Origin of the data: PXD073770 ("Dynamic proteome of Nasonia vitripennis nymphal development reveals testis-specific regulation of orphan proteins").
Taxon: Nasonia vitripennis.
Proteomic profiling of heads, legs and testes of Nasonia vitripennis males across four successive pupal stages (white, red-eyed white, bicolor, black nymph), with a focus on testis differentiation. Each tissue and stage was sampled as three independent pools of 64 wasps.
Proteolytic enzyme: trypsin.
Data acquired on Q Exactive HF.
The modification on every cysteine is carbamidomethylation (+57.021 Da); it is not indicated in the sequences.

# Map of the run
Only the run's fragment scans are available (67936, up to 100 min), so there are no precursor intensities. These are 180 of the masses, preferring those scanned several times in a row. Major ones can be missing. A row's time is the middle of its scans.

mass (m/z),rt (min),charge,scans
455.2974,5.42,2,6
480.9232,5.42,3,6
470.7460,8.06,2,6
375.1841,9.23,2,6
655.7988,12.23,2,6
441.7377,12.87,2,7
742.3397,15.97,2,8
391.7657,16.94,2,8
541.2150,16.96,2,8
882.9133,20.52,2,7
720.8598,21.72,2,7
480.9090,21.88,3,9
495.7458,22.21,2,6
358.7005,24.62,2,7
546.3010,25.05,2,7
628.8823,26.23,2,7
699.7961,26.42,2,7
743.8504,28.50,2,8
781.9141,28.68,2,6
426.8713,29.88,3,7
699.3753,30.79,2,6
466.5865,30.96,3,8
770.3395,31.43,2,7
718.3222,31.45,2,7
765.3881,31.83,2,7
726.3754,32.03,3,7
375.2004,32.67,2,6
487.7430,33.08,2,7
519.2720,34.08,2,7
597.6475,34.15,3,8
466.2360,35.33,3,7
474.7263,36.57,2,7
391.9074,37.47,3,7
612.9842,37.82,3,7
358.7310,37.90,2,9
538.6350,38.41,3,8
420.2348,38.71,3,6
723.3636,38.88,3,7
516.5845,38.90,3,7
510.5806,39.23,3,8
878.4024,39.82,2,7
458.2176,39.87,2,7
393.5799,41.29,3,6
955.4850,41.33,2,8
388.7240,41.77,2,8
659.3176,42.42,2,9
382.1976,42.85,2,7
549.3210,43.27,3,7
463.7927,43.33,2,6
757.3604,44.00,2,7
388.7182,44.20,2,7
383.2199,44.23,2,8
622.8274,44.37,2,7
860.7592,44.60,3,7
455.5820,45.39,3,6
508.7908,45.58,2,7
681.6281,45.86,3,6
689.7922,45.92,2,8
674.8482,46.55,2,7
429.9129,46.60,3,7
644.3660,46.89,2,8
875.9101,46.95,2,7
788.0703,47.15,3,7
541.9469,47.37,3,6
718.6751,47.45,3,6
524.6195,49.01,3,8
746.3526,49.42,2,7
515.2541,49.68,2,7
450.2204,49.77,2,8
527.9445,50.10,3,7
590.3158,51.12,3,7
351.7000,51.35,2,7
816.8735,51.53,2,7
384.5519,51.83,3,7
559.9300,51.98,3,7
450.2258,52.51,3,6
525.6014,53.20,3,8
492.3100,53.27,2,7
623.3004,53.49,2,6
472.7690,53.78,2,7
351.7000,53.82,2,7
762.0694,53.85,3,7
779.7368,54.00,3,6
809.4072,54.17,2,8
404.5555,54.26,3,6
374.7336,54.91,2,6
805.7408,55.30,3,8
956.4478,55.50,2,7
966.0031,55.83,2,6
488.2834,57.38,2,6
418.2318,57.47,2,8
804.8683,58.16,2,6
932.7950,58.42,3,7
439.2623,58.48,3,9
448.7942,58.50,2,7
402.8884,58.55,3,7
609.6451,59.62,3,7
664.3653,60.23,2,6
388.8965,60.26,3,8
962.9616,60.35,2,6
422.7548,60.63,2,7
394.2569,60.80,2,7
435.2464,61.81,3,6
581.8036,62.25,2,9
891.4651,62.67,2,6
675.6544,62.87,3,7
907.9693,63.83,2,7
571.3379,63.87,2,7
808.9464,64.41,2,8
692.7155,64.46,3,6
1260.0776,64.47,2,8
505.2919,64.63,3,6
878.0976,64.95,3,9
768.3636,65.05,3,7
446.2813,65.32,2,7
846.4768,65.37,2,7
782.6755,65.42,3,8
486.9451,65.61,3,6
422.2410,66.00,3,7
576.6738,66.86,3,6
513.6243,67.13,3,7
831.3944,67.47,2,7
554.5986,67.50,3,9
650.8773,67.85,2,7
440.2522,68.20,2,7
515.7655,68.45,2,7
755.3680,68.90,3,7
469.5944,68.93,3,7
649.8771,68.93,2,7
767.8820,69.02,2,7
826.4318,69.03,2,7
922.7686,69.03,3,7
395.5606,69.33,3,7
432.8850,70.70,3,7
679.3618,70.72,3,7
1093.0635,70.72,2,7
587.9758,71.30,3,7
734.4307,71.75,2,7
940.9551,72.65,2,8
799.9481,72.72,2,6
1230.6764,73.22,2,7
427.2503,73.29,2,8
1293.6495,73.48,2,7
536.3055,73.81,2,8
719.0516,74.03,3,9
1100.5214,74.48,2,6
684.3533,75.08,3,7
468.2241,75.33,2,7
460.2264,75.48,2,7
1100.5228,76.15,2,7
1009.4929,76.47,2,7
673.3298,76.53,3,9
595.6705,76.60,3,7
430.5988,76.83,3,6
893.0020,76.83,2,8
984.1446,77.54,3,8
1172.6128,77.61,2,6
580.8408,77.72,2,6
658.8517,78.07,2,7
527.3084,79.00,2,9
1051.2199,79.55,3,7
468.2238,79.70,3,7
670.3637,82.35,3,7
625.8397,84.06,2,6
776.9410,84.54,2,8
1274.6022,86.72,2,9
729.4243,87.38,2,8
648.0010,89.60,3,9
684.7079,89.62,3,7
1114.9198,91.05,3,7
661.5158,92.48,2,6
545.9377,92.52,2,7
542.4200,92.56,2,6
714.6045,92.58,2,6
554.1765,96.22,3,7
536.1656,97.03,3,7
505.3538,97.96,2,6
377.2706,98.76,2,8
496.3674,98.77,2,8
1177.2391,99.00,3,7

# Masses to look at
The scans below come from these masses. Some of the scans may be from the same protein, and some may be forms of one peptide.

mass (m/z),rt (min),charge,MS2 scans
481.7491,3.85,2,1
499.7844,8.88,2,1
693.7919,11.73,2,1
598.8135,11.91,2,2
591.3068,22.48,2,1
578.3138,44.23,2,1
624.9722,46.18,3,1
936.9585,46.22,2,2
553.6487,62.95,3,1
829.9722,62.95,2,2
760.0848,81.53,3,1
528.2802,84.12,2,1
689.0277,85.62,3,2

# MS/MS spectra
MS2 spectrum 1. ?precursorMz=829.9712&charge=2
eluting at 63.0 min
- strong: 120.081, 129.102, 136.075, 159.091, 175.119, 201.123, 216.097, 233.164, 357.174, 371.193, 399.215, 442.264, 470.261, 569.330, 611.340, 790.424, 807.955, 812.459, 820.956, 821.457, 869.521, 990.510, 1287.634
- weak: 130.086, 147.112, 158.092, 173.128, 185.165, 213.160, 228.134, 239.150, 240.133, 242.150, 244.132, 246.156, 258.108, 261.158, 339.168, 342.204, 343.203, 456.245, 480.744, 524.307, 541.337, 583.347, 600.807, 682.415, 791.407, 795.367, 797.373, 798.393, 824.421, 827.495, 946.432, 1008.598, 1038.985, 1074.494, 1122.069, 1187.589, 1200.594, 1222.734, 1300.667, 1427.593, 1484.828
Sequence: NTGFTLRPAAGLLTAR, 90%
Protein: Biopterin-dependent aromatic amino acid hydroxylase family profile domain-containing protein (A0A7M7H311)
Identified fragments: 175.119 (y1); 246.156 (y2); 869.521 (y9); 216.097 (b2); 790.424 (b7); 1484.828 (b15); 158.092 (y1-NH3); 1008.598 (y10-NH3); 1222.734 (y12-NH3); 820.956 (parent-H2O(2+)); 821.457 (parent-NH3(2+)); 240.133 (internal PAA); 242.150 (internal AGL); 120.081 (immonium F)

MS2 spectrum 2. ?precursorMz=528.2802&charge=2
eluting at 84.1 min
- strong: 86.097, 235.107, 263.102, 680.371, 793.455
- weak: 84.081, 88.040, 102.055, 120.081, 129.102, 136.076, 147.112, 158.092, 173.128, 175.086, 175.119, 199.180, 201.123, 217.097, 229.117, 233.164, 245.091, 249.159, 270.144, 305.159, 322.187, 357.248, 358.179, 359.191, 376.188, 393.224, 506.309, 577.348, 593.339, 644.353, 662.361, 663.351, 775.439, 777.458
Sequence: DFLSSLAFR, 99%
Protein: Biopterin-dependent aromatic amino acid hydroxylase family profile domain-containing protein (A0A7M7H311)
Identified fragments: 175.119 (y1); 322.187 (y2); 393.224 (y3); 506.309 (y4); 593.339 (y5); 680.371 (y6); 793.455 (y7); 263.102 (b2); 376.188 (b3); 158.092 (y1-NH3); 305.159 (y2-NH3); 662.361 (y6-H2O); 663.351 (y6-NH3); 775.439 (y7-H2O); 245.091 (b2-H2O); 358.179 (b3-H2O); 88.040 (a1); 235.107 (a2); 173.128 (internal LS-CO); 201.123 (internal LS); 359.191 (internal SSLA); 86.097 (immonium L/I); 120.081 (immonium F)

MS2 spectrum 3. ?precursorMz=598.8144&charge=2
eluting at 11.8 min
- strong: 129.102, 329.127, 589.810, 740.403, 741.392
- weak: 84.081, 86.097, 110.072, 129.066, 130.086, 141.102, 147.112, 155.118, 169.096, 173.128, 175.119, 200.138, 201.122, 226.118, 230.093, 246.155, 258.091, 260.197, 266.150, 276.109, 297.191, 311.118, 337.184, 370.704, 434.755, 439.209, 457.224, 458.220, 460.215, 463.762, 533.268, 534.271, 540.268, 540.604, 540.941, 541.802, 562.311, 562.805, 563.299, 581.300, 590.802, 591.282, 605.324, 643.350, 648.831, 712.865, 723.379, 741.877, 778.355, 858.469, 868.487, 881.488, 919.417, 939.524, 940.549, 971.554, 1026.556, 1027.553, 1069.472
Sequence: CPAKPPTGAAAR, 99%
Protein: Chitin-binding type-2 domain-containing protein (A0A7M6UP44)
Identified fragments: 175.119 (y1); 246.155 (y2); 643.350 (y7); 740.403 (y8); 370.704 (y8(2+)); 868.487 (y9); 434.755 (y9(2+)); 939.524 (y10); 258.091 (b2); 329.127 (b3); 457.224 (b4); 723.379 (y8-NH3); 311.118 (b3-H2O); 439.209 (b4-H2O); 230.093 (a2); 589.810 (parent-H2O(2+)); 129.066 (internal GA); 141.102 (internal PA-CO); 169.096 (internal PA); 200.138 (internal AK); 297.191 (internal PAK); 84.081 (immonium K-NH3)

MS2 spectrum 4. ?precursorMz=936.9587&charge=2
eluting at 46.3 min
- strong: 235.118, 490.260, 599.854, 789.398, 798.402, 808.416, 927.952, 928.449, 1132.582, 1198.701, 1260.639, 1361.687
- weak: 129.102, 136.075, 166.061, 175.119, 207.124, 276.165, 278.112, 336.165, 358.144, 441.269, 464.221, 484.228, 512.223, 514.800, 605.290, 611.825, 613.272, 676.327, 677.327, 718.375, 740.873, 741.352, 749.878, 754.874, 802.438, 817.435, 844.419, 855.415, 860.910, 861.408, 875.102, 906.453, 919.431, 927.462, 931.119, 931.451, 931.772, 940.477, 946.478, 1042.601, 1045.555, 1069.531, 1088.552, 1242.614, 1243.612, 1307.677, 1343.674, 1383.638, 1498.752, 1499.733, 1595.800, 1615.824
Sequence: YNPHTQSVEVLDSVER, 99%
Protein: Biopterin-dependent aromatic amino acid hydroxylase family profile domain-containing protein (A0A7M7H311)
Identified fragments: 175.119 (y1); 490.260 (y4); 605.290 (y5); 718.375 (y6); 817.435 (y7); 946.478 (y8); 1045.555 (y9); 1132.582 (y10); 1260.639 (y11); 1361.687 (y12); 1498.752 (y13); 749.878 (y13(2+)); 1595.800 (y14); 798.402 (y14(2+)); 855.415 (y15(2+)); 278.112 (b2); 512.223 (b4); 613.272 (b5); 464.221 (b8(2+)); 1383.638 (b12); 1242.614 (y11-H2O); 1243.612 (y11-NH3); 1343.674 (y12-H2O); 740.873 (y13-H2O(2+)); 741.352 (y13-NH3(2+)); 789.398 (y14-H2O(2+)); 358.144 (b3-NH3); 484.228 (a4); 927.952 (parent-H2O(2+)); 928.449 (parent-NH3(2+)); 207.124 (internal PH-CO); 235.118 (internal PH); 336.165 (internal PHT); 441.269 (internal VEVL); 136.075 (immonium Y)

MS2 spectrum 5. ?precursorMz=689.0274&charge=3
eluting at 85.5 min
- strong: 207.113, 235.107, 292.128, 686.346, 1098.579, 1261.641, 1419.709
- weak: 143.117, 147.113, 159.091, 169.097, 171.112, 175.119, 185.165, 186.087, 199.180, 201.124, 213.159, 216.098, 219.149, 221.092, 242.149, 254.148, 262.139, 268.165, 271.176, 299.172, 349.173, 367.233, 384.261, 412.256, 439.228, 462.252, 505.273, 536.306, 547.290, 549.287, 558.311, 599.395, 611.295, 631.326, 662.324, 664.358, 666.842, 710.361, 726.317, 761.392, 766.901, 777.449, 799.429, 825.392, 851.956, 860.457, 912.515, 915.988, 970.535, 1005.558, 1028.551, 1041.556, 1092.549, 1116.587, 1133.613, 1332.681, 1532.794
Sequence: AYGAGLLSAYGELLHSLSDK, 99%
Protein: Biopterin-dependent aromatic amino acid hydroxylase family profile domain-containing protein (A0A7M7H311)
Identified fragments: 147.113 (y1); 262.139 (y2); 349.173 (y3); 462.252 (y4); 549.287 (y5); 686.346 (y6); 799.429 (y7); 912.515 (y8); 1041.556 (y9); 1098.579 (y10); 1261.641 (y11); 631.326 (y11(2+)); 1332.681 (y12); 666.842 (y12(2+)); 1419.709 (y13); 710.361 (y13(2+)); 1532.794 (y14); 766.901 (y14(2+)); 851.956 (y16(2+)); 915.988 (y18(2+)); 235.107 (b2); 292.128 (b3); 207.113 (a2); 143.117 (internal GL-CO); 171.112 (internal GL); 186.087 (internal GAG); 201.124 (internal LS); 221.092 (internal YG); 242.149 (internal AGL); 299.172 (internal GAGL)

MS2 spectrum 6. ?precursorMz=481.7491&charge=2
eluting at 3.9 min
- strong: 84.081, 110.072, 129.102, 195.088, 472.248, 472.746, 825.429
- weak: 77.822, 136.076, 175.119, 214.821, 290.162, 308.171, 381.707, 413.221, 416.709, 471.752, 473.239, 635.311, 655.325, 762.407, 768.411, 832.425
Sequence: HGLSQHQR, 99%
Protein: C2H2-type domain-containing protein (A0A7M7M695)
Identified fragments: 175.119 (y1); 655.325 (y5); 768.411 (y6); 825.429 (y7); 413.221 (y7(2+)); 195.088 (b2); 308.171 (b3); 290.162 (b3-H2O); 472.746 (parent-H2O(2+)); 473.239 (parent-NH3(2+)); 110.072 (immonium H)

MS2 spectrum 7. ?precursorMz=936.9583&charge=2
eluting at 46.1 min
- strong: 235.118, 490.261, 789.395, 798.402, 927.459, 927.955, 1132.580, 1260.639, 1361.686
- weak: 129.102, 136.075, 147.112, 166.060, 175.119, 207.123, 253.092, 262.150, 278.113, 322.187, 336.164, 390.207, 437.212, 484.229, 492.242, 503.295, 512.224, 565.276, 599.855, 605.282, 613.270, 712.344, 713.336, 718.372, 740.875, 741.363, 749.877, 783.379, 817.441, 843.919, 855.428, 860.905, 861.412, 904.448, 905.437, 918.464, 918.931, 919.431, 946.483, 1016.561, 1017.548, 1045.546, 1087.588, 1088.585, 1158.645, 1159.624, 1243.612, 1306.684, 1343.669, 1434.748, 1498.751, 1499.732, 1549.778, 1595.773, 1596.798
The same precursor as scan 4 and at about the same time. Recurring here: that scan's y9, y10, y11, y12, y13, y13(2+), y14(2+) and y15(2+).
Sequence: YNPHTQSVEVLDSVER, 99%
Protein: Biopterin-dependent aromatic amino acid hydroxylase family profile domain-containing protein (A0A7M7H311)
Identified fragments: 175.119 (y1); 490.261 (y4); 605.282 (y5); 718.372 (y6); 817.441 (y7); 946.483 (y8); 1045.546 (y9); 1132.580 (y10); 1260.639 (y11); 1361.686 (y12); 1498.751 (y13); 749.877 (y13(2+)); 798.402 (y14(2+)); 855.428 (y15(2+)); 278.113 (b2); 512.224 (b4); 613.270 (b5); 1243.612 (y11-NH3); 1343.669 (y12-H2O); 740.875 (y13-H2O(2+)); 741.363 (y13-NH3(2+)); 789.395 (y14-H2O(2+)); 484.229 (a4); 927.955 (parent-H2O(2+)); 207.123 (internal PH-CO); 235.118 (internal PH); 336.164 (internal PHT); 136.075 (immonium Y)

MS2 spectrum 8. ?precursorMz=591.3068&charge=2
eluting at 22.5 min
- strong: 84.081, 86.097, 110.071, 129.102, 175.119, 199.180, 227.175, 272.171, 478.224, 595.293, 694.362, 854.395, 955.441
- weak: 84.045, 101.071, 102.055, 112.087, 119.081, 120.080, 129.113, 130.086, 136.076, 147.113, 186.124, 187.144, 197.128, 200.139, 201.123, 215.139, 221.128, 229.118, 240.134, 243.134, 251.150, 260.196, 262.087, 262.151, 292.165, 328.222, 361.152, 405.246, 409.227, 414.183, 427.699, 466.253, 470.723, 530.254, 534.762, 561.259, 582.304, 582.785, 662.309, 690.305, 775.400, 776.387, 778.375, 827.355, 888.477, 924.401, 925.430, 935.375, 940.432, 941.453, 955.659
Sequence: LITCVEGHPR, 99%
Protein: Chitin-binding type-2 domain-containing protein (A0A7M6UP44)
Identified fragments: 175.119 (y1); 272.171 (y2); 409.227 (y3); 466.253 (y4); 595.293 (y5); 694.362 (y6); 854.395 (y7); 427.699 (y7(2+)); 955.441 (y8); 478.224 (y8(2+)); 534.762 (y9(2+)); 227.175 (b2); 328.222 (b3); 199.180 (a2); 582.304 (parent-H2O(2+)); 187.144 (internal IT-CO); 197.128 (internal IT-H2O); 201.123 (internal VE-CO); 215.139 (internal IT); 229.118 (internal VE); 262.087 (internal TC); 361.152 (internal TCV); 84.045 (immonium E-H2O); 86.097 (immonium L/I); 102.055 (immonium E); 110.071 (immonium H); 112.087 (immonium R-NH3); 129.113 (immonium R)

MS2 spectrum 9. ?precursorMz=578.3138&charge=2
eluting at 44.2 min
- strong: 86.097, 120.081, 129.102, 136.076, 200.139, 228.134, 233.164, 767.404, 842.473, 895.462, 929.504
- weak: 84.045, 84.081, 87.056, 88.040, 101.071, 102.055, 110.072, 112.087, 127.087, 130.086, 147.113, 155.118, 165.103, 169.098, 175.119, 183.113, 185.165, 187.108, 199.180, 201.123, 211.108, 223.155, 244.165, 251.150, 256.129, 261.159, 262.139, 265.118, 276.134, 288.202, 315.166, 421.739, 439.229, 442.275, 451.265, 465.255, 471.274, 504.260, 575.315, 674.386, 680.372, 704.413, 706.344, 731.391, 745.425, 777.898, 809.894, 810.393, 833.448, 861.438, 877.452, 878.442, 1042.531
Sequence: IFQSTQYIR, 99%
Protein: Biopterin-dependent aromatic amino acid hydroxylase family profile domain-containing protein (A0A7M7H311)
Identified fragments: 175.119 (y1); 288.202 (y2); 451.265 (y3); 680.372 (y5); 767.404 (y6); 895.462 (y7); 1042.531 (y8); 261.159 (b2); 877.452 (y7-H2O); 878.442 (y7-NH3); 439.229 (y7-H2O(2+)); 233.164 (a2); 276.134 (internal FQ); 84.045 (immonium Q-NH3); 86.097 (immonium L/I); 101.071 (immonium Q); 112.087 (immonium R-NH3); 120.081 (immonium F); 136.076 (immonium Y)
Apparently also in the isolation window: NISPAVAESIR, 2+, precursor 578.82. Ions: 228.134 (b2); 315.166 (b3); 575.315 (y5); 674.386 (y6); 745.425 (y7); 842.473 (y8); 929.504 (y9)

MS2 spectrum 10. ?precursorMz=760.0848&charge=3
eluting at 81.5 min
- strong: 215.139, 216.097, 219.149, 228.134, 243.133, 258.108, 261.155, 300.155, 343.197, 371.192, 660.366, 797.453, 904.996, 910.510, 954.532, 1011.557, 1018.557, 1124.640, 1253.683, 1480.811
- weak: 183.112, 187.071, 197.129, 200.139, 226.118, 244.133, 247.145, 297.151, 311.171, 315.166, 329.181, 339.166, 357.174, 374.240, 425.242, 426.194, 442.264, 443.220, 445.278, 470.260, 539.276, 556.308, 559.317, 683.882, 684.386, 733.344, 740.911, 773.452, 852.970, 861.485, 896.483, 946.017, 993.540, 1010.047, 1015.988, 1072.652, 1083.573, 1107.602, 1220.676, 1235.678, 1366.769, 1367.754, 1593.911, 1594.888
Sequence: LEGAVSQLNIELTHITNALNK, 99%
Protein: Biopterin-dependent aromatic amino acid hydroxylase family profile domain-containing protein (A0A7M7H311)
Identified fragments: 261.155 (y2); 374.240 (y3); 445.278 (y4); 559.317 (y5); 660.366 (y6); 773.452 (y7); 910.510 (y8); 1011.557 (y9); 1124.640 (y10); 1253.683 (y11); 1366.769 (y12); 683.882 (y12(2+)); 1480.811 (y13); 740.911 (y13(2+)); 797.453 (y14(2+)); 861.485 (y15(2+)); 904.996 (y16(2+)); 954.532 (y17(2+)); 1018.557 (y19(2+)); 243.133 (b2); 300.155 (b3); 371.192 (b4); 470.260 (b5); 993.540 (y9-H2O); 1235.678 (y11-H2O); 852.970 (y15-NH3(2+)); 896.483 (y16-NH3(2+)); 946.017 (y17-NH3(2+)); 1010.047 (y19-NH3(2+)); 539.276 (b6-H2O); 215.139 (a2); 343.197 (a4); 442.264 (a5); 187.071 (internal EG); 200.139 (internal LN-CO); 216.097 (internal SQ); 228.134 (internal LN); 258.108 (internal EGA); 311.171 (internal SQL-H2O); 315.166 (internal VSQ); 329.181 (internal SQL); 339.166 (internal NIE-H2O); 357.174 (internal NIE); 684.386 (y12(2+) 13C)

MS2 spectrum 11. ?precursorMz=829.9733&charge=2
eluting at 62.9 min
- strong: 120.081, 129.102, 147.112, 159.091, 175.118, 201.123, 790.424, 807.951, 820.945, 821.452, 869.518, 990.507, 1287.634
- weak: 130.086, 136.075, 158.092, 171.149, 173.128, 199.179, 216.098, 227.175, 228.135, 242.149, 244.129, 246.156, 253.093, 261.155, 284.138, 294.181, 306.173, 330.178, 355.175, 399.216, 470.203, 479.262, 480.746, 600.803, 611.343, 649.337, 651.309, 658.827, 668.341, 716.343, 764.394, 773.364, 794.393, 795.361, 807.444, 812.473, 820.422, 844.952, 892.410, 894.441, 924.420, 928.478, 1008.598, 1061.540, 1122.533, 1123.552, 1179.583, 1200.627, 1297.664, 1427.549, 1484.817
Same precursor as scan 1 and at about the same time. Recurring here: scan 1's b2, b7, b15, y1, y2 and y9.
Sequence: NTGFTLRPAAGLLTAR, 90%
Protein: Biopterin-dependent aromatic amino acid hydroxylase family profile domain-containing protein (A0A7M7H311)
Identified fragments: 175.118 (y1); 246.156 (y2); 869.518 (y9); 216.098 (b2); 790.424 (b7); 1484.817 (b15); 158.092 (y1-NH3); 330.178 (y3-NH3); 1008.598 (y10-NH3); 821.452 (parent-NH3(2+)); 242.149 (internal AGL); 120.081 (immonium F)

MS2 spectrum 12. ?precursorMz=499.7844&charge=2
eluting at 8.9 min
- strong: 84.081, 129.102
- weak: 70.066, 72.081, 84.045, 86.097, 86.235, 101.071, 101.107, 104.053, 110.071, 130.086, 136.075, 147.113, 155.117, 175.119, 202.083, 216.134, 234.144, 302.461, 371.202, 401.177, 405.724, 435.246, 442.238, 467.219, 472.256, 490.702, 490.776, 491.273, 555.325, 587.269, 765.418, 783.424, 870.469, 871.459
Sequence: KSDLIAHSK, 99%
Protein: C2H2-type domain-containing protein (A0A7M7M695)
Identified fragments: 147.113 (y1); 234.144 (y2); 371.202 (y3); 442.238 (y4); 555.325 (y5); 783.424 (y7); 870.469 (y8); 216.134 (b2); 765.418 (b7); 129.102 (y1-H2O); 130.086 (y1-NH3); 101.107 (a1); 490.776 (parent-H2O(2+)); 491.273 (parent-NH3(2+)); 84.081 (immonium K-NH3); 86.097 (immonium L/I); 110.071 (immonium H)

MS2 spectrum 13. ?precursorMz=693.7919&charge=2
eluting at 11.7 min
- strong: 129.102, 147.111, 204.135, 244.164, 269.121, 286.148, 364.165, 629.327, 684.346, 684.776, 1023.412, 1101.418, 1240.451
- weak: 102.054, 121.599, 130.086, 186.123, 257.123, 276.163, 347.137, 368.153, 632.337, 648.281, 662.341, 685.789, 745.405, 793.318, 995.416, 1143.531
Sequence: ERPYSCTECGK, 99%
Protein: C2H2-type domain-containing protein (A0A7M7M695)
Identified fragments: 147.111 (y1); 204.135 (y2); 364.165 (y3); 1101.418 (y9); 286.148 (b2); 793.318 (b6); 1023.412 (b8); 1240.451 (b10); 129.102 (y1-H2O); 130.086 (y1-NH3); 186.123 (y2-H2O); 347.137 (y3-NH3); 269.121 (b2-NH3); 102.054 (a1); 995.416 (a8); 684.776 (parent-H2O(2+))

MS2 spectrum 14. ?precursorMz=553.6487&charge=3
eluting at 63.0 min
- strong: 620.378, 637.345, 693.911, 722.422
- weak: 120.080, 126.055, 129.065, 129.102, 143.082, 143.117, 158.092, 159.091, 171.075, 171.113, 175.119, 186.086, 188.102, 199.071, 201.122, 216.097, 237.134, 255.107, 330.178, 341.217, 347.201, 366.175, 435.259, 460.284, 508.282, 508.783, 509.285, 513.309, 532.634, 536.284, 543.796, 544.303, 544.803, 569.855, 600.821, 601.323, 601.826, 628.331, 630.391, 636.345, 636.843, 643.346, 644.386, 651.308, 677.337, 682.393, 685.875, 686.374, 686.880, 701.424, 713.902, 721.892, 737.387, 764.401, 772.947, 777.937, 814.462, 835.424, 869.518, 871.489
The same neutral mass as scan 1, in a different charge state and at about the same time. Shared peaks include scan 1's b2, y1 and y9.
Sequence: NTGFTLRPAAGLLTAR, 99%
Protein: Biopterin-dependent aromatic amino acid hydroxylase family profile domain-containing protein (A0A7M7H311)
Identified fragments: 175.119 (y1); 347.201 (y3); 460.284 (y4); 630.391 (y6); 701.424 (y7); 869.518 (y9); 435.259 (y9(2+)); 513.309 (y10(2+)); 569.855 (y11(2+)); 620.378 (y12(2+)); 693.911 (y13(2+)); 722.422 (y14(2+)); 772.947 (y15(2+)); 216.097 (b2); 158.092 (y1-NH3); 330.178 (y3-NH3); 713.902 (y14-NH3(2+)); 199.071 (b2-NH3); 255.107 (b3-H2O); 188.102 (a2); 129.065 (internal AG); 143.082 (internal AA); 143.117 (internal GL-CO); 171.113 (internal GL); 120.080 (immonium F)

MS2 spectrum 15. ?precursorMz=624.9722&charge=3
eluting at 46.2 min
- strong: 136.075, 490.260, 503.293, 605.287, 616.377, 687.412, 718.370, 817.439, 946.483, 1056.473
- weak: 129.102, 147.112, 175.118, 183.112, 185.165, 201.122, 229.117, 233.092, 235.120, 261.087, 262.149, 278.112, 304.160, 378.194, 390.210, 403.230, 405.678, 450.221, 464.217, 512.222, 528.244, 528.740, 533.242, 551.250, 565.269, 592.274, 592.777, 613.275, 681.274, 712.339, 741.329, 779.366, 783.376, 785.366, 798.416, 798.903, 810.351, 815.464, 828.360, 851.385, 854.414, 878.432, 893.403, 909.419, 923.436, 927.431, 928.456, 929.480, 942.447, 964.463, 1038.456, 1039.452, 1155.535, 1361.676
Same neutral mass as scan 7, in a different charge state and at about the same time. Shared peaks include scan 7's b5, y1, y4, y5, y6, y7, y8 and y12.
Sequence: YNPHTQSVEVLDSVER, 99%
Protein: Biopterin-dependent aromatic amino acid hydroxylase family profile domain-containing protein (A0A7M7H311)
Identified fragments: 175.118 (y1); 304.160 (y2); 403.230 (y3); 490.260 (y4); 605.287 (y5); 718.370 (y6); 817.439 (y7); 946.483 (y8); 1361.676 (y12); 278.112 (b2); 512.222 (b4); 613.275 (b5); 741.329 (b6); 828.360 (b7); 927.431 (b8); 464.217 (b8(2+)); 1056.473 (b9); 528.740 (b9(2+)); 1155.535 (b10); 261.087 (b2-NH3); 810.351 (b7-H2O); 405.678 (b7-H2O(2+)); 909.419 (b8-H2O); 1038.456 (b9-H2O); 1039.452 (b9-NH3); 201.122 (internal VE-CO); 229.117 (internal VE); 235.120 (internal PH); 136.075 (immonium Y)

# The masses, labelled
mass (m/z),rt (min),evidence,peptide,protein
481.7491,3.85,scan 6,HGLSQHQR,C2H2-type domain-containing protein (A0A7M7M695)
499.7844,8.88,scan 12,KSDLIAHSK,C2H2-type domain-containing protein (A0A7M7M695)
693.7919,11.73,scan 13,ERPYSCTECGK,C2H2-type domain-containing protein (A0A7M7M695)
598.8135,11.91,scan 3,CPAKPPTGAAAR,Chitin-binding type-2 domain-containing protein (A0A7M6UP44)
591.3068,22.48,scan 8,LITCVEGHPR,Chitin-binding type-2 domain-containing protein (A0A7M6UP44)
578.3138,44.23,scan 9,IFQSTQYIR,Biopterin-dependent aromatic amino acid hydroxylase family profile domain-containing protein (A0A7M7H311)
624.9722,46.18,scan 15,YNPHTQSVEVLDSVER,Biopterin-dependent aromatic amino acid hydroxylase family profile domain-containing protein (A0A7M7H311)
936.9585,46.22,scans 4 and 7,YNPHTQSVEVLDSVER,Biopterin-dependent aromatic amino acid hydroxylase family profile domain-containing protein (A0A7M7H311)
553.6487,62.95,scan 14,NTGFTLRPAAGLLTAR,Biopterin-dependent aromatic amino acid hydroxylase family profile domain-containing protein (A0A7M7H311)
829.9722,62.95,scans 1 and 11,NTGFTLRPAAGLLTAR,Biopterin-dependent aromatic amino acid hydroxylase family profile domain-containing protein (A0A7M7H311)
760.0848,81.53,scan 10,LEGAVSQLNIELTHITNALNK,Biopterin-dependent aromatic amino acid hydroxylase family profile domain-containing protein (A0A7M7H311)
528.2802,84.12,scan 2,DFLSSLAFR,Biopterin-dependent aromatic amino acid hydroxylase family profile domain-containing protein (A0A7M7H311)
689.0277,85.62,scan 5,AYGAGLLSAYGELLHSLSDK,Biopterin-dependent aromatic amino acid hydroxylase family profile domain-containing protein (A0A7M7H311)

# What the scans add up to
- Scans 1, 2, 4, 5, 7, 9, 10, 11, 14 and 15: 6 peptides of Biopterin-dependent aromatic amino acid hydroxylase family profile domain-containing protein (A0A7M7H311). These scans cover residues 350-383, 455-474 and 527-563 of its 569 residues.
- Scans 3 and 8: 2 peptides of Chitin-binding type-2 domain-containing protein (A0A7M6UP44). These scans cover residues 168-179 and 195-204 of its 231 residues.
- Scans 6, 12 and 13: 3 peptides of C2H2-type domain-containing protein (A0A7M7M695). These scans cover residues 228-238, 438-446 and 562-569 of its 783 residues.